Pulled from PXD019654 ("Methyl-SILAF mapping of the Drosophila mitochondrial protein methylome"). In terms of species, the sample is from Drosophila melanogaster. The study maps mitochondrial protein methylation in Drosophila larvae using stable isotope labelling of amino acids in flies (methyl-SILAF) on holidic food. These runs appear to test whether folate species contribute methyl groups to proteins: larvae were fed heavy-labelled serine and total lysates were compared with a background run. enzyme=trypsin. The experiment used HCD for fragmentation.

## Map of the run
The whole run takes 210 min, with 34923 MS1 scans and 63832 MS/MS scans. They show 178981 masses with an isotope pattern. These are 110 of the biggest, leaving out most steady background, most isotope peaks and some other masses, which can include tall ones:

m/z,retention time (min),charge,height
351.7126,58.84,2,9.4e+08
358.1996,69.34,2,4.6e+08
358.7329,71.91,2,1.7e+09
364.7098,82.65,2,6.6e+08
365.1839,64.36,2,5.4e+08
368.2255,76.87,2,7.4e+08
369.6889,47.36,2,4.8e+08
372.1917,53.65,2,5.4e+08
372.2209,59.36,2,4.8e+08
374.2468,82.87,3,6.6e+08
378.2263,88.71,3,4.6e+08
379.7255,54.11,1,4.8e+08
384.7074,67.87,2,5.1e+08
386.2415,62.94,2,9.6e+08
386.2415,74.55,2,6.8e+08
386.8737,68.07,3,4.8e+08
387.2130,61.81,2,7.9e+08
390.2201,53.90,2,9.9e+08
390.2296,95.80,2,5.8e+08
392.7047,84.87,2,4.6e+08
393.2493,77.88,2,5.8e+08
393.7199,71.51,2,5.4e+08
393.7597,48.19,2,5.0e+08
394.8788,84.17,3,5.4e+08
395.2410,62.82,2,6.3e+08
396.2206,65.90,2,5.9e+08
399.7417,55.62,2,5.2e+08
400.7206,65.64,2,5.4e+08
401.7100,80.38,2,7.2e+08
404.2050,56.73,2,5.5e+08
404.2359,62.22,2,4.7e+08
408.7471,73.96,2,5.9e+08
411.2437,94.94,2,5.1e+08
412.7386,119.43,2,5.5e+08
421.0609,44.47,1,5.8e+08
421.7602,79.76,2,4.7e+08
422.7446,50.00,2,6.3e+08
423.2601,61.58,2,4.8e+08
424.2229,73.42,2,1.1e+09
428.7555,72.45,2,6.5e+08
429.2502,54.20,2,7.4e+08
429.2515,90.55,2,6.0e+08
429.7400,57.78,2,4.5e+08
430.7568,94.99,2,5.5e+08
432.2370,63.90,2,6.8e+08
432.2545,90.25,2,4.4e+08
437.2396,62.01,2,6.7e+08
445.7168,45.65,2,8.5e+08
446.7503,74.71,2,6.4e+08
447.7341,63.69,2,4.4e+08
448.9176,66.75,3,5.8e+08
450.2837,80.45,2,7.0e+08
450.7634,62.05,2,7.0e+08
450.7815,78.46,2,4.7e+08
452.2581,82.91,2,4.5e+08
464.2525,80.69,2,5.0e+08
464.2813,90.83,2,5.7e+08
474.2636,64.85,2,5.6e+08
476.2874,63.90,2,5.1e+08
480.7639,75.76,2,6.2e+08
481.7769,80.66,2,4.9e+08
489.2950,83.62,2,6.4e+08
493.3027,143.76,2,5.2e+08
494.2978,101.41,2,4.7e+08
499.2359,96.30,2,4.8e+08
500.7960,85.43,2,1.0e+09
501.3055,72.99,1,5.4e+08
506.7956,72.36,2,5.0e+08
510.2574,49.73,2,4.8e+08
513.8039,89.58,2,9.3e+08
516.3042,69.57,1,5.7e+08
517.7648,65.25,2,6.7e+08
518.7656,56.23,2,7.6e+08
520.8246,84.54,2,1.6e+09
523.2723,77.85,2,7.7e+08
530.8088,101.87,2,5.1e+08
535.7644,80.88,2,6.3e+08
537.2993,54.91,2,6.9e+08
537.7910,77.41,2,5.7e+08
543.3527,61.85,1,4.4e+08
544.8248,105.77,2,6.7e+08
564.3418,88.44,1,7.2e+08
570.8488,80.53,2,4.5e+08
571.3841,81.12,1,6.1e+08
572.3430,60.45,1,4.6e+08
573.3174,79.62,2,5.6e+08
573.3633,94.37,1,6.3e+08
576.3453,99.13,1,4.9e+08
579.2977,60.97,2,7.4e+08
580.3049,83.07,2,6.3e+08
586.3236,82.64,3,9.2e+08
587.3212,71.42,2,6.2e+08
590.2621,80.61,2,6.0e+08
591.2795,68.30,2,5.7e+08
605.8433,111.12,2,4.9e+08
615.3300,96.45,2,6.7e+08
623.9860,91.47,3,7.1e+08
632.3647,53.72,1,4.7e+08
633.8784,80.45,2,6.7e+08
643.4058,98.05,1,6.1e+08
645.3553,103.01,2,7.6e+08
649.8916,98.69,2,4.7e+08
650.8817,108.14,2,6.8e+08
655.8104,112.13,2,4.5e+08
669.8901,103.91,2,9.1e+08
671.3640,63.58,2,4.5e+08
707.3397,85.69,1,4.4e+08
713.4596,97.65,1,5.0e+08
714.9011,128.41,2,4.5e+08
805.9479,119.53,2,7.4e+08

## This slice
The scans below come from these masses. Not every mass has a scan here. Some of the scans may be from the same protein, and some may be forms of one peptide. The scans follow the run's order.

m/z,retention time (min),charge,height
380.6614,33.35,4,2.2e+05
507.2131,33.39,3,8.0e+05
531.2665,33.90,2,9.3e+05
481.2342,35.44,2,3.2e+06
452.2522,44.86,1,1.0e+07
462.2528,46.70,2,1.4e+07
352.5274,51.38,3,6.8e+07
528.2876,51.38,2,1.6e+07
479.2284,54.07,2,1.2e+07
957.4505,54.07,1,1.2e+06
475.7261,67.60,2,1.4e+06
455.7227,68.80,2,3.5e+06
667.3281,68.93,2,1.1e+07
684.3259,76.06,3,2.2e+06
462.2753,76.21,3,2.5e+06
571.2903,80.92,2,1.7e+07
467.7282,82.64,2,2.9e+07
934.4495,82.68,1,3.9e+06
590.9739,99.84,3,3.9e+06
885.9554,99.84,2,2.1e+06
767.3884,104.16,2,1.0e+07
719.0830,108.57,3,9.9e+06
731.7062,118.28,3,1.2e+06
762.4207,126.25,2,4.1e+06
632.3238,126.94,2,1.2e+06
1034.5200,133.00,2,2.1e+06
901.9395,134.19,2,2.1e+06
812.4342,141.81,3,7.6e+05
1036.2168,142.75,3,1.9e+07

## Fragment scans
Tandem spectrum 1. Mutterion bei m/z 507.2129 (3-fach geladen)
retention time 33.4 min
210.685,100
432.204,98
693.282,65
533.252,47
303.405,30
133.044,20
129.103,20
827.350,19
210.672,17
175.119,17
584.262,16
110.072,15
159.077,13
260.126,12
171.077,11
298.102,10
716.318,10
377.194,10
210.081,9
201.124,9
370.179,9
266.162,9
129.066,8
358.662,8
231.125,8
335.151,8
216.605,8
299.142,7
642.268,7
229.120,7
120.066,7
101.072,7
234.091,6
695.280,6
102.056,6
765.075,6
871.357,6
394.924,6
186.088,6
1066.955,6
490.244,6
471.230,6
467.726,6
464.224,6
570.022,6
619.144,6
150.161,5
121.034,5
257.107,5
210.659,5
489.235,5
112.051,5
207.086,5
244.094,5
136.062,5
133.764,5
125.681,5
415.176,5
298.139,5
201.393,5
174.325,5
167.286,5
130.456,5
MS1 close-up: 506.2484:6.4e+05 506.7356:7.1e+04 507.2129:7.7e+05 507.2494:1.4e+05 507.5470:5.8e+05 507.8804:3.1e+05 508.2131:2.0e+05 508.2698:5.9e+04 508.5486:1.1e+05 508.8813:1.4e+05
Ranked matches:
#1 KHESC[Carbamidomethyl]GQC[Carbamidomethyl]TPC[Carbamidomethyl]R (99%)
Fragment matches: Imm-Q 101.072; Imm-E 102.056; Imm-H 110.072; Imm-C(cam) 133.044; y1 175.119; y3^2+ 216.605; b2 266.162; y2 335.151; b3-18 377.194; y3-17 415.176; y3 432.204; b4-18 464.224; y4 533.252; b5 642.268; y5 693.282; b7 827.350

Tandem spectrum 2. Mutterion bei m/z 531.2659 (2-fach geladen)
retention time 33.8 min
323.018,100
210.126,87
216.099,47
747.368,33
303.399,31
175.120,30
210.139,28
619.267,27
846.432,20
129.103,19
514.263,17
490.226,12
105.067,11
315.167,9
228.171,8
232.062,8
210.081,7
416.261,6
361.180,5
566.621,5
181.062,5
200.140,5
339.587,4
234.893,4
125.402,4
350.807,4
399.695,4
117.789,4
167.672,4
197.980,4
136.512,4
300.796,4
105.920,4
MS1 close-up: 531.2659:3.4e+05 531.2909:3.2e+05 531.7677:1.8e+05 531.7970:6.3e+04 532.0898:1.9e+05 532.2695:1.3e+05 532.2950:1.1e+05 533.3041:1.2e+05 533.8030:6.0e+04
Ranked matches: no confident match

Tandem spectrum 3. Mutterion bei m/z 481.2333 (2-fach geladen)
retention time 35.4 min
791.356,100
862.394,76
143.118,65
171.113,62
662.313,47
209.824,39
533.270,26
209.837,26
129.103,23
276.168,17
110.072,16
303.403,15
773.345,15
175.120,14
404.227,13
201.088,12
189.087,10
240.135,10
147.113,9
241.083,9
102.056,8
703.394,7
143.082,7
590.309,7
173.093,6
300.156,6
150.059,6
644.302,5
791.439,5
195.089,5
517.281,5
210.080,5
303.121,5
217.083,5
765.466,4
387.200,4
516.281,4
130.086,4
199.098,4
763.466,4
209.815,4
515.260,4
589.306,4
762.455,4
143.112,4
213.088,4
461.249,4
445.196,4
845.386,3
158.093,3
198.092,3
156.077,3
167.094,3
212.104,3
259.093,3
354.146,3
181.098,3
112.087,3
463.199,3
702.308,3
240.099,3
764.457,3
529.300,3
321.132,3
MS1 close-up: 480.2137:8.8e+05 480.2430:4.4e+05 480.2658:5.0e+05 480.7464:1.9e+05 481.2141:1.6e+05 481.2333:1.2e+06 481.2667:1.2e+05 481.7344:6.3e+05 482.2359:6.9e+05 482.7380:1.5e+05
Ranked matches:
#1 VAEEEQTR (99%)
Fragment matches: Imm-E 102.056; Imm-R-17 112.087; a2 143.118; y1-17 158.093; b2 171.113; int(AE-28) 173.093; y1 175.120; int(AE) 201.088; int(EE-18) 241.083; int(EE) 259.093; y2 276.168; b3 300.156; y3-17 387.200; y3 404.227; y4-18 515.260; y4 533.270; y5-18 644.302; y5 662.313; y6-18 773.345; y6 791.356; y7 862.394

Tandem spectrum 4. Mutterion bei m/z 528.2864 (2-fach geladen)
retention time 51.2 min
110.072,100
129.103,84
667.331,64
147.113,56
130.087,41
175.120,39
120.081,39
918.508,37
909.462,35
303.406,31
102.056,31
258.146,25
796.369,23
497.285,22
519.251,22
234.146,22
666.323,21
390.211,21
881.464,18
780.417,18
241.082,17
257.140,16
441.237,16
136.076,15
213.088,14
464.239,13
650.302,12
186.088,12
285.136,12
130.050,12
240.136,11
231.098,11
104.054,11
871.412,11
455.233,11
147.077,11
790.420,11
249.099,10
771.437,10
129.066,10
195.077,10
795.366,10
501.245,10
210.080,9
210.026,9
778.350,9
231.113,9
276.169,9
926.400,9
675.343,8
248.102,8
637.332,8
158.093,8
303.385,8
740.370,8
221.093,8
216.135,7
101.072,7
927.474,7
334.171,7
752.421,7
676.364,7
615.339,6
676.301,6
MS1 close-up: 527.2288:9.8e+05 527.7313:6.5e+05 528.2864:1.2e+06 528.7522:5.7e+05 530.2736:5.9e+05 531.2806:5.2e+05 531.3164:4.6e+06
Ranked matches:
#1 HFRPEIEK (99%)
Fragment matches: Imm-E 102.056; Imm-H 110.072; Imm-F 120.081; y1-18 129.103; y1-17 130.087; y1 147.113; a2 257.140; y2-18 258.146; b2 285.136; b5^2+ 334.171; b3 441.237; b7^2+ 455.233; y5 615.339; b5-17 650.302; b5 667.331; a6 752.421; y6 771.437; b6 780.417; a7 881.464; b7 909.462; y7 918.508
Likely co-fragmented peptide: EEEFENTR (2+, m/z 527.23): y1 175.120; y2 276.169; y3 390.211; y4 519.251; y5 666.323; y6 795.366

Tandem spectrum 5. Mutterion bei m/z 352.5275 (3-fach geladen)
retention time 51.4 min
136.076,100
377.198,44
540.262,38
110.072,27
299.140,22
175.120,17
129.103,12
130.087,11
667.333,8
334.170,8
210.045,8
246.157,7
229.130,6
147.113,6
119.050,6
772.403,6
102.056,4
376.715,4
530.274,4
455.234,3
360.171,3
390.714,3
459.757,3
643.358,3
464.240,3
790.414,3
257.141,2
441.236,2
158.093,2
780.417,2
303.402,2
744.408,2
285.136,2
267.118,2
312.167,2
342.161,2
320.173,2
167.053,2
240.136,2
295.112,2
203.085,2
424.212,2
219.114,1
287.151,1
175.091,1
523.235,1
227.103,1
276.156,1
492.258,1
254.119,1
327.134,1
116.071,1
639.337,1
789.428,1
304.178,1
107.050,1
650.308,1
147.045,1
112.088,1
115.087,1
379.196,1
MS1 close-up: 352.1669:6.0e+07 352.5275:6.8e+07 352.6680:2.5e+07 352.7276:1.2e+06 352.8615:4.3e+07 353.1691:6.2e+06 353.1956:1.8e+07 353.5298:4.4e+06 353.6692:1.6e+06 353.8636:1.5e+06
Same neutral mass as scan 4, in a different charge state and at about the same time. Shared peaks include scan 4's b2, b3, b5, b5^2+, b6, b7^2+ and y1.
Ranked matches:
#1 HFRPEIEK (99%)
Fragment matches: Imm-E 102.056; Imm-H 110.072; Imm-R-17 112.088; y1-18 129.103; y1-17 130.087; y1 147.113; a2 257.141; y2 276.156; b2 285.136; b5^2+ 334.170; b6^2+ 390.714; b3-17 424.212; b3 441.236; b7^2+ 455.234; y7^2+ 459.757; a5 639.337; b5-17 650.308; b5 667.333; b6 780.417

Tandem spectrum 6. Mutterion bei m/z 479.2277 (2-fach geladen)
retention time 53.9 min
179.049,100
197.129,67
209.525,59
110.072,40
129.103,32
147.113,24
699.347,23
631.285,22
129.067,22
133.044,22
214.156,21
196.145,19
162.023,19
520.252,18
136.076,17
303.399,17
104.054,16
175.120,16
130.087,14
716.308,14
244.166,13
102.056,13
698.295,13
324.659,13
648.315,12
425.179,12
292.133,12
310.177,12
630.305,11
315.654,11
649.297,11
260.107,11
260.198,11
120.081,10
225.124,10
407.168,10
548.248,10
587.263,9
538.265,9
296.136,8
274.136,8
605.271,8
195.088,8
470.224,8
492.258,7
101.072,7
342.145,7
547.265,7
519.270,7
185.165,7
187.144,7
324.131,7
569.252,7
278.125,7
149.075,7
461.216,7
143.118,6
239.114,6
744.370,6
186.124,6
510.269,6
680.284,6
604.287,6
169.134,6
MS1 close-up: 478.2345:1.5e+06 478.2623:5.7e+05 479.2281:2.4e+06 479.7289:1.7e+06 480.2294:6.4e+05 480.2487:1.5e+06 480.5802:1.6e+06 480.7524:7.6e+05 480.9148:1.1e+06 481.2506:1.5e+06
Ranked matches:
#1 QIEGHTIC[Carbamidomethyl] (99%)
Fragment matches: a1 101.072; Imm-E 102.056; Imm-H 110.072; Imm-C(cam) 133.044; y1 179.049; a2 214.156; b2-17 225.124; b5-18^2+ 274.136; int(GHT-18) 278.125; y2 292.133; int(GHT) 296.136; int(EGH) 324.131; b6-18^2+ 324.659; int(EGHT) 425.179; prec-18^2+ 470.224; b5-18 547.265; b5-17 548.248; y5-18 569.252; y5 587.263; b6-18 648.315; b6-17 649.297; y6-18 698.295; y6 716.308

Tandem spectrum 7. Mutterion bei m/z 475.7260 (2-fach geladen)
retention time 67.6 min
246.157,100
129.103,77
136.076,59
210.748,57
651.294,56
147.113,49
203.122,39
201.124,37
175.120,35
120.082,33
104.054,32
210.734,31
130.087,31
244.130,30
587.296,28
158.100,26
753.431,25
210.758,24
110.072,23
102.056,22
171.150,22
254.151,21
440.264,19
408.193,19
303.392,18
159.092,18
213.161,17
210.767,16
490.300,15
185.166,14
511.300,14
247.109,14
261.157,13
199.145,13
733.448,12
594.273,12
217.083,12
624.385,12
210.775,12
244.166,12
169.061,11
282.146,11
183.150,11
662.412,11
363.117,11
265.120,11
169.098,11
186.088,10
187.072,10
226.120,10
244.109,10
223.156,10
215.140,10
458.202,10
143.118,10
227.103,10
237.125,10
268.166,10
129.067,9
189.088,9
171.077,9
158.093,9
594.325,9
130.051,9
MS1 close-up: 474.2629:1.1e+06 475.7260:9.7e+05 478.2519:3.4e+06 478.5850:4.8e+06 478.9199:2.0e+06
Ranked matches:
#1 EGIGWM[Oxidation]NK (99%)
Fragment matches: a1 102.056; Imm-M 104.054; y1-18 129.103; y1-17 130.087; y1 147.113; Imm-W 159.092; b2-18 169.061; b2 187.072; y2-17 244.130; y2 261.157; b3-18 282.146; y3 408.193; y5-64 587.296; y4 594.273; y5 651.294

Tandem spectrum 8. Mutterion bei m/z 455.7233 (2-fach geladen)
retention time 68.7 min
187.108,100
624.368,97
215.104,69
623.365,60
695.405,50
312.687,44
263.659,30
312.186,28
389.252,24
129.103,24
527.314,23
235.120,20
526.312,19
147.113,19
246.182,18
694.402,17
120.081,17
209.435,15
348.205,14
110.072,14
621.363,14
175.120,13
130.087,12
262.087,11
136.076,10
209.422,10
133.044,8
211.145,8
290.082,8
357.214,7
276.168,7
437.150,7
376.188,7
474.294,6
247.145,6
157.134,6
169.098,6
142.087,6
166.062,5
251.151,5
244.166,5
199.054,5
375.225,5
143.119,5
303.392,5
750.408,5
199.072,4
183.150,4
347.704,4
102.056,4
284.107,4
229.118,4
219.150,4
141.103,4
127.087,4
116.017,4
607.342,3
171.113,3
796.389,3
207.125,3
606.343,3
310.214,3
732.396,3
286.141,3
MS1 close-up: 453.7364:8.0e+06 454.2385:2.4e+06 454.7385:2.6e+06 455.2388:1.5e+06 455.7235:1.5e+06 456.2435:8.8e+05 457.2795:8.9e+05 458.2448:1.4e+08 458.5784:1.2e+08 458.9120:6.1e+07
Ranked matches:
#1 C[Carbamidomethyl]EFVEVK (90%)
Fragment matches: Imm-E 102.056; Imm-F 120.081; y1-18 129.103; y1-17 130.087; a1 133.044; y1 147.113; y2 246.182; a2 262.087; b2 290.082; y3-18 357.214; y3 375.225; b3 437.150; y4 474.294; y5 621.363; y6-18 732.396; y6 750.408

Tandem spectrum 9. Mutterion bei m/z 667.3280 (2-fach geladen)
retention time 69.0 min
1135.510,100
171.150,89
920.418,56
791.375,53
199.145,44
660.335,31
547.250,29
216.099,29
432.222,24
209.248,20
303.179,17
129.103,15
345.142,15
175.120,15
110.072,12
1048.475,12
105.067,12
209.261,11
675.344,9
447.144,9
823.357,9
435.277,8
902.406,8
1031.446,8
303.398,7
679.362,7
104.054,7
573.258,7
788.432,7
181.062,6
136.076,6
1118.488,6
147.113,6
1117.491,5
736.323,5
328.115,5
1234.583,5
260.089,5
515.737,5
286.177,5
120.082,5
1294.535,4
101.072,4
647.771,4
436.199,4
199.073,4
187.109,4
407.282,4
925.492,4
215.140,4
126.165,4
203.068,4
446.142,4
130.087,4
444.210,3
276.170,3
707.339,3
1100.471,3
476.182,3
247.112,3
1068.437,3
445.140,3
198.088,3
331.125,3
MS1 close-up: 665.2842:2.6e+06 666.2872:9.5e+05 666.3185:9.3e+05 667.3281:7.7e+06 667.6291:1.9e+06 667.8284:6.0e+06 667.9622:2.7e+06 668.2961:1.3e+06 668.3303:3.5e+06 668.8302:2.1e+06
Ranked matches:
#1 VVSQEMLDEQR (99%)
Fragment matches: Imm-Q 101.072; Imm-M 104.054; a2 171.150; y1 175.120; int(VS) 187.109; int(SQ-18) 198.088; b2 199.145; int(SQ) 216.099; b3 286.177; y2 303.179; int(SQE) 345.142; y3 432.222; int(VSQE) 444.210; int(SQEM) 476.182; y8-18^2+ 515.737; y4 547.250; y5 660.335; y6 791.375; y7-18 902.406; y7 920.418; y8-17 1031.446; y8 1048.475; y9-18 1117.491; y9-17 1118.488; y9 1135.510; y10 1234.583

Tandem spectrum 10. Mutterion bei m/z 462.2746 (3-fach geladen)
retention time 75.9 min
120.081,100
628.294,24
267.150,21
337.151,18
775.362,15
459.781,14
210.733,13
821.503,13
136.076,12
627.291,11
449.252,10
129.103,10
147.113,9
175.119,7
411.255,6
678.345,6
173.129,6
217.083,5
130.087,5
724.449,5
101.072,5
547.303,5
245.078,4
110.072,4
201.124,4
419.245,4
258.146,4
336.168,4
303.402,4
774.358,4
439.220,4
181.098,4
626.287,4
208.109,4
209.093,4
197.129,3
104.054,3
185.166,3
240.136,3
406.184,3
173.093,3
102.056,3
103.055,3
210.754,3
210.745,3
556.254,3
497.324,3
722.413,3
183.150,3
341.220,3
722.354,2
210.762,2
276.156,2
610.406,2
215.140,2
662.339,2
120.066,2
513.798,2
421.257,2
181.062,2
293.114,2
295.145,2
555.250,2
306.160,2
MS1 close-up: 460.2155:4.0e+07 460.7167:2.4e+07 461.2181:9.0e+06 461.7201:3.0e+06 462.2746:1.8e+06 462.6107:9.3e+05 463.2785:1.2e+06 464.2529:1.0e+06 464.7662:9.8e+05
Ranked matches:
#1 QPQLPPNIRPPK (99%)
Fragment matches: a1 101.072; y1-18 129.103; y1-17 130.087; y1 147.113; b2-18 208.109; b2-17 209.093; b3-18 336.168; b3-17 337.151; y3 341.220; y7^2+ 411.255; b4-18 449.252; y8^2+ 459.781; y4 497.324; b9-18^2+ 513.798; y5 610.406; y6 724.449; y7 821.503

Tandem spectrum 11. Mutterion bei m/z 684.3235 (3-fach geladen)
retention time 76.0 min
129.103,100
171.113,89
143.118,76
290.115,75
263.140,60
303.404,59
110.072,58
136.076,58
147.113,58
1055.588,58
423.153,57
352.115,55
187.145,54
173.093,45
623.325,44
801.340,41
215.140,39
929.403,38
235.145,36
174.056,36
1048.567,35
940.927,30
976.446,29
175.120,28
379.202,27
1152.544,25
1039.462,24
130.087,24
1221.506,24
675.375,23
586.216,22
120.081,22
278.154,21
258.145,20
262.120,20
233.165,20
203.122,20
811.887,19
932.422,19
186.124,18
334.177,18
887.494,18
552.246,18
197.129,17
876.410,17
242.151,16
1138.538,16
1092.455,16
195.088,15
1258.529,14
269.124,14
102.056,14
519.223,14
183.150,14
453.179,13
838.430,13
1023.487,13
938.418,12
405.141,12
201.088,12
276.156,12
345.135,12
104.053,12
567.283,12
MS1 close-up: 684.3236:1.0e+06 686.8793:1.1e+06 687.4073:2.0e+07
Ranked matches:
#1 VAEEEQTRQNENPFTMK (99%)
Fragment matches: Imm-E 102.056; Imm-M 104.053; Imm-F 120.081; y1-18 129.103; y1-17 130.087; a2 143.118; y1 147.113; b2 171.113; y2 278.154; y3 379.202; y5 623.325; y13^2+ 811.887; y14^2+ 876.410; y15-17^2+ 932.422; y15^2+ 940.927; y16^2+ 976.446

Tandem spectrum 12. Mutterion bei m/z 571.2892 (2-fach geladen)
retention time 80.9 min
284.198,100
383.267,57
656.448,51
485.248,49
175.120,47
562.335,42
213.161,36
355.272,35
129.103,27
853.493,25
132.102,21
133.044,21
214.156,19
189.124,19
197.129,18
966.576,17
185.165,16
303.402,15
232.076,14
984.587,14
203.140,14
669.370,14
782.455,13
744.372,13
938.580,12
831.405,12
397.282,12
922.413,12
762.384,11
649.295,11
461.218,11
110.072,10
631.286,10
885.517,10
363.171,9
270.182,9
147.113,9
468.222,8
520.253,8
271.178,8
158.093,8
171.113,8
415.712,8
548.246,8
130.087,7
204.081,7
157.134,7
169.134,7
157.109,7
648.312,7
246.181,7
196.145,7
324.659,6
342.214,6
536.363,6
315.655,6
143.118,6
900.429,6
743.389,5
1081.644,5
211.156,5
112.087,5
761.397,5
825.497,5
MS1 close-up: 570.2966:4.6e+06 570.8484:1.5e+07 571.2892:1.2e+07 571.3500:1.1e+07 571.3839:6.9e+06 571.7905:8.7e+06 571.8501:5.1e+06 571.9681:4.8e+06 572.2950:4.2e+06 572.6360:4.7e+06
Ranked matches:
#1 QIEGHTIC[Carbamidomethyl]AL (80%)
Fragment matches: Imm-H 110.072; y1 132.102; Imm-C(cam) 133.044; y2 203.140; a2 214.156; b6-18^2+ 324.659; y3 363.171; b8-18^2+ 461.218; b5-17 548.246; b6-18 648.312; b6-17 649.295; b7-18 761.397; b7-17 762.384; y8 900.429; b8-17 922.413

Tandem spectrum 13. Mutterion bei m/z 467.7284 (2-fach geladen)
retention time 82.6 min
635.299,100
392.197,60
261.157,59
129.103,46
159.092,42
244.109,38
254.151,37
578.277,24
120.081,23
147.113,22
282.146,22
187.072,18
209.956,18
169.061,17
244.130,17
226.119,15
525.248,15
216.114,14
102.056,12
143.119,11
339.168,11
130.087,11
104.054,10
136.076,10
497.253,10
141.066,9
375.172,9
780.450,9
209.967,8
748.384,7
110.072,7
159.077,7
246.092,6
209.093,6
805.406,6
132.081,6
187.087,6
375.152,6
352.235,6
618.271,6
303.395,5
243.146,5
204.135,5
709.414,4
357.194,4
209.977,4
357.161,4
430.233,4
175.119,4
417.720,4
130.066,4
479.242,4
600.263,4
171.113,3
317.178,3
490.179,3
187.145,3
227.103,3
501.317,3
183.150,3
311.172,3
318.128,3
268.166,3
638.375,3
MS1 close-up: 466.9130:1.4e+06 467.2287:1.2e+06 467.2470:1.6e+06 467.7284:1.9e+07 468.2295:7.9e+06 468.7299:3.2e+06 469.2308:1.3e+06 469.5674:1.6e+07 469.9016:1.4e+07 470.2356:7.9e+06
Against scan 7, this peptide measures about 16.00 Da lighter. The peaks in common include scan 7's b2, y1 and y2. Shifted by that mass: that scan's y3 to 392.197, y4 to 578.277, y5 to 635.299.
Ranked matches:
#1 EGIGWMNK (99%)
Fragment matches: a1 102.056; Imm-M 104.054; y1-18 129.103; y1-17 130.087; int(GI-28) 143.119; y1 147.113; a2 159.077; Imm-W 159.092; b2-18 169.061; int(GI) 171.113; b2 187.072; int(GW-28) 216.114; y2-18 243.146; int(GW) 244.109; y2-17 244.130; int(MN) 246.092; y2 261.157; b3-18 282.146; int(WM) 318.128; b4-18 339.168; int(IGW) 357.194; int(GWM) 375.152; y3-17 375.172; y3 392.197; b5-18 525.248; y4 578.277; y5-17 618.271; y5 635.299; y6 748.384; y7 805.406

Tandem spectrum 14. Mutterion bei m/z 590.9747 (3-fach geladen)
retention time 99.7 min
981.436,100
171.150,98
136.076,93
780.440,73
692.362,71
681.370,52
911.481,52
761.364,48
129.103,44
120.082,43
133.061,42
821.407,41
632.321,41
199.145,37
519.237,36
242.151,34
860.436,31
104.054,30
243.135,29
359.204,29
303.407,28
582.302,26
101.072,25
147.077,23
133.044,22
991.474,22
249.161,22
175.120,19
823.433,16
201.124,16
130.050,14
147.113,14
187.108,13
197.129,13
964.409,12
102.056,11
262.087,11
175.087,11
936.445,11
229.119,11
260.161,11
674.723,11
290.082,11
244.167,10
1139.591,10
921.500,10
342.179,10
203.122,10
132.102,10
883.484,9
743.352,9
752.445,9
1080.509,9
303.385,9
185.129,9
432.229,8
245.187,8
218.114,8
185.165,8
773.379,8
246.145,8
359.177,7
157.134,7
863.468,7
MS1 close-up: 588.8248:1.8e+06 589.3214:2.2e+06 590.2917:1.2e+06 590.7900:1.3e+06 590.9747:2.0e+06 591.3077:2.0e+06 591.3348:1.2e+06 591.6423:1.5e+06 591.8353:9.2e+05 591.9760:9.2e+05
Ranked matches:
#1 NVRPDVVMVELC[Carbamidomethyl]PSR (99%)
Fragment matches: Imm-E 102.056; Imm-M 104.054; Imm-C(cam) 133.044; y1 175.120; y3-17 342.179; y3 359.204; y4 519.237; b5 582.302; y5 632.321; b6 681.370; y6-18 743.352; a7 752.445; y6 761.364; b7 780.440; y7 860.436; a8 883.484; b8 911.481; y8 991.474; b10 1139.591

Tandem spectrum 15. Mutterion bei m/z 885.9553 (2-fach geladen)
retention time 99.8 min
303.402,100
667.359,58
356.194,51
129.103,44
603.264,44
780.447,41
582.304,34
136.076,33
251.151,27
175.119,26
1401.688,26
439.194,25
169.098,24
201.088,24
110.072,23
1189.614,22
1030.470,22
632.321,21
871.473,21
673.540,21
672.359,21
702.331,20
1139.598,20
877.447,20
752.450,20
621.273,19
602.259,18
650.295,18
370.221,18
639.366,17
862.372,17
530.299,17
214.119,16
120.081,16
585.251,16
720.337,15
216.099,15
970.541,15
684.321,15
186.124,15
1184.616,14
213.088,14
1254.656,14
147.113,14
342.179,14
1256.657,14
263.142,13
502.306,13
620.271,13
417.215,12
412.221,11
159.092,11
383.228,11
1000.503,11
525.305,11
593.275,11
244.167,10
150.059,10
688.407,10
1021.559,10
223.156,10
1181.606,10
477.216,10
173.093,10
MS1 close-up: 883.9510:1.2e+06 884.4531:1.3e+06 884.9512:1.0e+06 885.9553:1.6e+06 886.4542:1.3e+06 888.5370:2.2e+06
The same neutral mass as scan 14, at another charge and at about the same time. The peaks in common include scan 14's b5, b7, b10, y1 and y5.
Ranked matches:
#1 NVRPDVVMVELC[Carbamidomethyl]PSR (90%)
Fragment matches: y1 175.119; a2 186.124; b2 214.119; y3-17 342.179; b3 370.221; b5 582.304; y5 632.321; a7 752.450; b7 780.447; prec-17^2+ 877.447; b10 1139.598; y10 1189.614; y12 1401.688

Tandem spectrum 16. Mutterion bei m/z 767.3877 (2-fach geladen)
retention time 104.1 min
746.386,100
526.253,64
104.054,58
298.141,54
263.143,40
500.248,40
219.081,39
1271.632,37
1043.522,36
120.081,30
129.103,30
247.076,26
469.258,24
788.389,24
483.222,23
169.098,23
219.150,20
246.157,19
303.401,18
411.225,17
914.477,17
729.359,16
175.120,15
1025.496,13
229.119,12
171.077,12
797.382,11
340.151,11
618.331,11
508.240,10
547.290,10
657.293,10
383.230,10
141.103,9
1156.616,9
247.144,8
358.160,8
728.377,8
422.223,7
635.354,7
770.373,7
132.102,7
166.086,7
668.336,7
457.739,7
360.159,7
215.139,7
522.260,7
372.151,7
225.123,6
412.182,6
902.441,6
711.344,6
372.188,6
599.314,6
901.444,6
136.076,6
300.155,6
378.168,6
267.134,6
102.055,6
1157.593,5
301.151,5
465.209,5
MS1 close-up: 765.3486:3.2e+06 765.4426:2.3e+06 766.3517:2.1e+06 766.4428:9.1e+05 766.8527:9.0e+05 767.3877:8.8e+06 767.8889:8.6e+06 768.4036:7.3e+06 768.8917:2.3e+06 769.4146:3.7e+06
Ranked matches:
#1 FVKGDAQPAEIDML (99%)
Fragment matches: Imm-E 102.055; Imm-M 104.054; Imm-F 120.081; y1 132.102; int(PA-28) 141.103; int(PA) 169.098; int(DM-28) 219.081; a2 219.150; int(ID) 229.119; int(DM) 247.076; b2 247.144; y2 263.143; int(PAE) 298.141; int(KGD) 301.151; int(EID-18) 340.151; int(EID) 358.160; y3-18 360.159; int(GDAQ) 372.151; int(KGDA) 372.188; y3 378.168; int(PAEI) 411.225; int(DAQP) 412.182; b8^2+ 422.223; b9^2+ 457.739; b10^2+ 522.260; int(PAEID) 526.253; b5 547.290; b6 618.331; int(PAEIDM) 657.293; b7-18 728.377; b7-17 729.359; b7 746.386; y7-18 770.373; y7 788.389; b9 914.477; b10-18 1025.496; b10 1043.522; b11 1156.616; b12 1271.632

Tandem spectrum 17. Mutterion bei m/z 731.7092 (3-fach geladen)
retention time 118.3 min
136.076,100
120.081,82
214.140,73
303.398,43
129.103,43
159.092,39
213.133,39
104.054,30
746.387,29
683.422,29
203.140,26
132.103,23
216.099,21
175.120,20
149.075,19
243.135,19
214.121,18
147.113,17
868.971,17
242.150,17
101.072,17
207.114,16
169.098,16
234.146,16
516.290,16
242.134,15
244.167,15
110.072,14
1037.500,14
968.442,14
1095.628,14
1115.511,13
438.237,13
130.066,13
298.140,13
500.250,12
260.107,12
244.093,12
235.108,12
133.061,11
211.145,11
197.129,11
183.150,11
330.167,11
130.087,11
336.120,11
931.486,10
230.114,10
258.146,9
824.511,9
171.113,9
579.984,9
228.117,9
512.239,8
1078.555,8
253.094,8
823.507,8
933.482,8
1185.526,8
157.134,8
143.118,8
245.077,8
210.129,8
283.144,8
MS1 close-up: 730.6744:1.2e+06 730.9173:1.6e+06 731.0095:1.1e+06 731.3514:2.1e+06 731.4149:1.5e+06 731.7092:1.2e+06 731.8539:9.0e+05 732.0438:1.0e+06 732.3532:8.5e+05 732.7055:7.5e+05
Ranked matches:
#1 FVKGDAQPAEIDM[Oxidation]LWEISK (60%)
Fragment matches: Imm-Q 101.072; Imm-M 104.054; Imm-F 120.081; y1-18 129.103; y1-17 130.087; y1 147.113; Imm-W 159.092; y2 234.146; b7 746.387; y8 1037.500

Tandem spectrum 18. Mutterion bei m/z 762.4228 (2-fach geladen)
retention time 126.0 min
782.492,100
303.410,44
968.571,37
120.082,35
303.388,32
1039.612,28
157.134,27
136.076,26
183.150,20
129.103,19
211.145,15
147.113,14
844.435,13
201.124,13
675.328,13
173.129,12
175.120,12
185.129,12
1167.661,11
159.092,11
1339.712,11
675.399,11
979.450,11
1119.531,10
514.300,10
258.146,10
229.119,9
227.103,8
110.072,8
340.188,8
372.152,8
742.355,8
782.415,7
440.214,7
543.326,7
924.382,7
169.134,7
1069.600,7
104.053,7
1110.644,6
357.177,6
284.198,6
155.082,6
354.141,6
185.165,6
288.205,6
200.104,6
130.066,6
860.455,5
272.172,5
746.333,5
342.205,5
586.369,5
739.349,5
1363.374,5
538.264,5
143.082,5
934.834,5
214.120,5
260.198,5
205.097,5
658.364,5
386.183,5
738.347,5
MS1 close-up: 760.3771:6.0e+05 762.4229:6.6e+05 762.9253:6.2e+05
Ranked matches:
#1 ALGDGAAWPVQGLIR (99%)
Fragment matches: a2 157.134; Imm-W 159.092; y1 175.120; b2 185.129; int(GAA) 200.104; int(GLI) 284.198; y2 288.205; b4 357.177; int(GAAW) 386.183; b7-18 538.264; y5 586.369; b8 742.355; y7 782.492; y8 968.571; y9 1039.612; y10 1110.644; y11 1167.661; y13 1339.712

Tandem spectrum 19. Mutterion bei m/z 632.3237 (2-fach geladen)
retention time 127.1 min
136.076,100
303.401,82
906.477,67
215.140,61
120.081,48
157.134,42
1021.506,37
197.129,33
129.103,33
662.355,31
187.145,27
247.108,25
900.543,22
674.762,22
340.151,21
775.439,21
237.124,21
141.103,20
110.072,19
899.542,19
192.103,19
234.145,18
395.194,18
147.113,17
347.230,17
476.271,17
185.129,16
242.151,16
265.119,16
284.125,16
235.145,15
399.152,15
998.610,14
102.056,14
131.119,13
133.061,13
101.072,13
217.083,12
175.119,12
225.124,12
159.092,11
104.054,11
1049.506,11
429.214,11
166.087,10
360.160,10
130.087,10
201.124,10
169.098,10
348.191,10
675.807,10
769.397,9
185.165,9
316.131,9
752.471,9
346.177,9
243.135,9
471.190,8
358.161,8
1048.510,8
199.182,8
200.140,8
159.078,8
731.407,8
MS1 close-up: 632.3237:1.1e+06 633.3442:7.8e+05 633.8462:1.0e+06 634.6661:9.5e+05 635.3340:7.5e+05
Ranked matches:
#1 EIDMLWEISK (99%)
Fragment matches: a1 102.056; Imm-M 104.054; y1-18 129.103; y1-17 130.087; y1 147.113; Imm-W 159.092; a2 215.140; b2-18 225.124; y2 234.145; b2 243.135; b3-18 340.151; y3 347.230; b3 358.161; int(IDM) 360.160; int(LWE) 429.214; b4-18 471.190; y4 476.271; y5 662.355; y6 775.439; y7 906.477; y8 1021.506

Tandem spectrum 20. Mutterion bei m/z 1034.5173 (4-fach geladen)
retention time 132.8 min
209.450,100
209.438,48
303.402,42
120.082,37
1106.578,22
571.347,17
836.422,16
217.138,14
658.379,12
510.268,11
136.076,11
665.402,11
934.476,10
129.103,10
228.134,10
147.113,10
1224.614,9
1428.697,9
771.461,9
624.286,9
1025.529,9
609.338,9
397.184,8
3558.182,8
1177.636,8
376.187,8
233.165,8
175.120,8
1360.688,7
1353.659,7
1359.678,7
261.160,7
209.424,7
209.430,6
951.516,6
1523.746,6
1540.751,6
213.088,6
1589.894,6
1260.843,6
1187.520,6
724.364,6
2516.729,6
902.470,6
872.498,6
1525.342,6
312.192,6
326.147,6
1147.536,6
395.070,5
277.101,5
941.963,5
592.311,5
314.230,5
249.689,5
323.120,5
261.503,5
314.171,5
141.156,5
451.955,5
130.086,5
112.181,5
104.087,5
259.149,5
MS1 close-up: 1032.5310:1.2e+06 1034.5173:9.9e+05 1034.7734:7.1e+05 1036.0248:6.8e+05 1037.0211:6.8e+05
Ranked matches: no reliable match

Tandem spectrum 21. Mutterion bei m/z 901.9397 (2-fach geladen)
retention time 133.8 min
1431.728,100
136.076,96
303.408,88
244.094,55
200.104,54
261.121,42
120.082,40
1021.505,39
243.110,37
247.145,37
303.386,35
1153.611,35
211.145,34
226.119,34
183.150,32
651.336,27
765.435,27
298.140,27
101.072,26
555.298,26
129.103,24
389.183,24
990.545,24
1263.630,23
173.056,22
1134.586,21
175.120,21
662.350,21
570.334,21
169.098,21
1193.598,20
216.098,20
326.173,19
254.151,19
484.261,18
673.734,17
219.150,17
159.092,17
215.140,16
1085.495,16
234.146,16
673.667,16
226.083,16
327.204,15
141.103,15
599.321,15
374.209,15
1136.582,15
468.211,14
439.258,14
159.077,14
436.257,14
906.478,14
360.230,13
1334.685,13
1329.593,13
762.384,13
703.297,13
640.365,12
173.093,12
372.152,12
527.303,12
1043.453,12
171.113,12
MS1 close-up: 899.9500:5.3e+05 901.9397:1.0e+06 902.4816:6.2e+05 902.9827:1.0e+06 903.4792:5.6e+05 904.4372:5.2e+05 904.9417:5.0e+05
Relative to scan 19, this peptide measures about 539.23 Da heavier. Shared peaks include that scan's y2, y5, y7 and y8.
Ranked matches:
#1 GDAQPAEIDMLWEISK (99%)
Fragment matches: Imm-Q 101.072; y1-18 129.103; Imm-W 159.092; b2 173.056; a3 216.098; b3-18 226.083; y2 234.146; b3 244.094; int(PAE) 298.140; b4 372.152; y5 662.350; y7 906.478; y8 1021.505; y9 1134.586; y10 1263.630; y11 1334.685; y12 1431.728

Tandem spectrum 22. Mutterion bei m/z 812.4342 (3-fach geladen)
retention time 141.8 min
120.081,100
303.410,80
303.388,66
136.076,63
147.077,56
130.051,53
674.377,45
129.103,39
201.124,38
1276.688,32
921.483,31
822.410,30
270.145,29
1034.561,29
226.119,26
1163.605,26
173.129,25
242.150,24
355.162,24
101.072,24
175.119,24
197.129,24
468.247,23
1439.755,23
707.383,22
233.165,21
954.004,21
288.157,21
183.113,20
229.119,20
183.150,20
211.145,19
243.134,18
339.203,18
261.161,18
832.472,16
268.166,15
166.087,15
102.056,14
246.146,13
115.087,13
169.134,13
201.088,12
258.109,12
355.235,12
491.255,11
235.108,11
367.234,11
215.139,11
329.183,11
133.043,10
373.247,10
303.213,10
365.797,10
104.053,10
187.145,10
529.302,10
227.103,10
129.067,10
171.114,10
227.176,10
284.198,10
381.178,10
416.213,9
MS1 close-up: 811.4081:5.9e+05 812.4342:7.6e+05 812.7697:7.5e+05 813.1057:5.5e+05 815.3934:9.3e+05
Ranked matches:
#1 ISSLQPQELYIELVDFAGEKR (99%)
Fragment matches: Imm-Q 101.072; Imm-E 102.056; Imm-F 120.081; Imm-Y 136.076; a2 173.129; y1 175.119; b2-18 183.113; b2 201.124; int(AGE) 258.109; b3-18 270.145; b3 288.157; y2 303.213; int(SLQ) 329.183; int(LQP) 339.203; int(PQE) 355.162; int(SSLQ) 416.213; int(PQEL) 468.247; b5 529.302; y6 707.383; y7 822.410; y8 921.483; y16^2+ 954.004; y9 1034.561; y10 1163.605; y11 1276.688; y12 1439.755

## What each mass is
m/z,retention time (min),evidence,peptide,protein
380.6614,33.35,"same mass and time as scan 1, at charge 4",KHESC[Carbamidomethyl]GQC[Carbamidomethyl]TPC[Carbamidomethyl]R,ND-51
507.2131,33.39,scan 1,KHESC[Carbamidomethyl]GQC[Carbamidomethyl]TPC[Carbamidomethyl]R,ND-51
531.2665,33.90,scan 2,unlabelled,-
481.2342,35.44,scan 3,VAEEEQTR,mRpL16
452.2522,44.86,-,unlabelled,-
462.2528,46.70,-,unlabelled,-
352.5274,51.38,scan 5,HFRPEIEK,ND-51
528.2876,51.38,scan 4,HFRPEIEK,ND-51
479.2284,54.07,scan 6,QIEGHTIC[Carbamidomethyl],ND-51
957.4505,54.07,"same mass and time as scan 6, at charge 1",QIEGHTIC[Carbamidomethyl],ND-51
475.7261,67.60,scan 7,EGIGWM[Oxidation]NK,ND-51
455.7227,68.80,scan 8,C[Carbamidomethyl]EFVEVK,mRpL16
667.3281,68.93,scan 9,VVSQEMLDEQR,mRpL16
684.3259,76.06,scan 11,VAEEEQTRQNENPFTMK,mRpL16
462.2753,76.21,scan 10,QPQLPPNIRPPK,mRpL16
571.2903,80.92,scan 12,QIEGHTIC[Carbamidomethyl]AL (uncertain),"ND-51, if the peptide is right"
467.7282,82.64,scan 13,EGIGWMNK,ND-51
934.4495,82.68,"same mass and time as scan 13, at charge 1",EGIGWMNK,ND-51
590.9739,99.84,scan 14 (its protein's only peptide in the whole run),NVRPDVVMVELC[Carbamidomethyl]PSR,Trabd (rests on one peptide)
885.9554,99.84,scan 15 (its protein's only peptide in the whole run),NVRPDVVMVELC[Carbamidomethyl]PSR,Trabd (rests on one peptide)
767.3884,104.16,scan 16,FVKGDAQPAEIDML,ND-51
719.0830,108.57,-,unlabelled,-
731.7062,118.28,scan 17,FVKGDAQPAEIDM[Oxidation]LWEISK (uncertain),"ND-51, if the peptide is right"
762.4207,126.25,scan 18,ALGDGAAWPVQGLIR,ND-51
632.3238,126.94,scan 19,EIDMLWEISK,ND-51
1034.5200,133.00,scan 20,unlabelled,-
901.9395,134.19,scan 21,GDAQPAEIDMLWEISK,ND-51
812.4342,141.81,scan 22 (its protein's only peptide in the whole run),ISSLQPQELYIELVDFAGEKR,"Uncharacterized protein, isoform B (A0A0B4K7T3) (rests on one peptide)"
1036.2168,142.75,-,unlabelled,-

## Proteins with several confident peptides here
- Scans 1, 4, 5, 6, 7, 13, 16, 18, 19 and 21: 8 peptides of NADH dehydrogenase [ubiquinone] flavoprotein 1, mitochondrial (ND-51, Q9VMI3). These scans cover residues 390-409 and 414-463 of its 474 residues. Scans 12 and 17 may belong here too.
- Scans 3, 8, 9, 10 and 11: 5 peptides of Large ribosomal subunit protein uL16m (mRpL16, O46082). These scans cover residues 65-76, 179-185 and 201-228 of its 254 residues.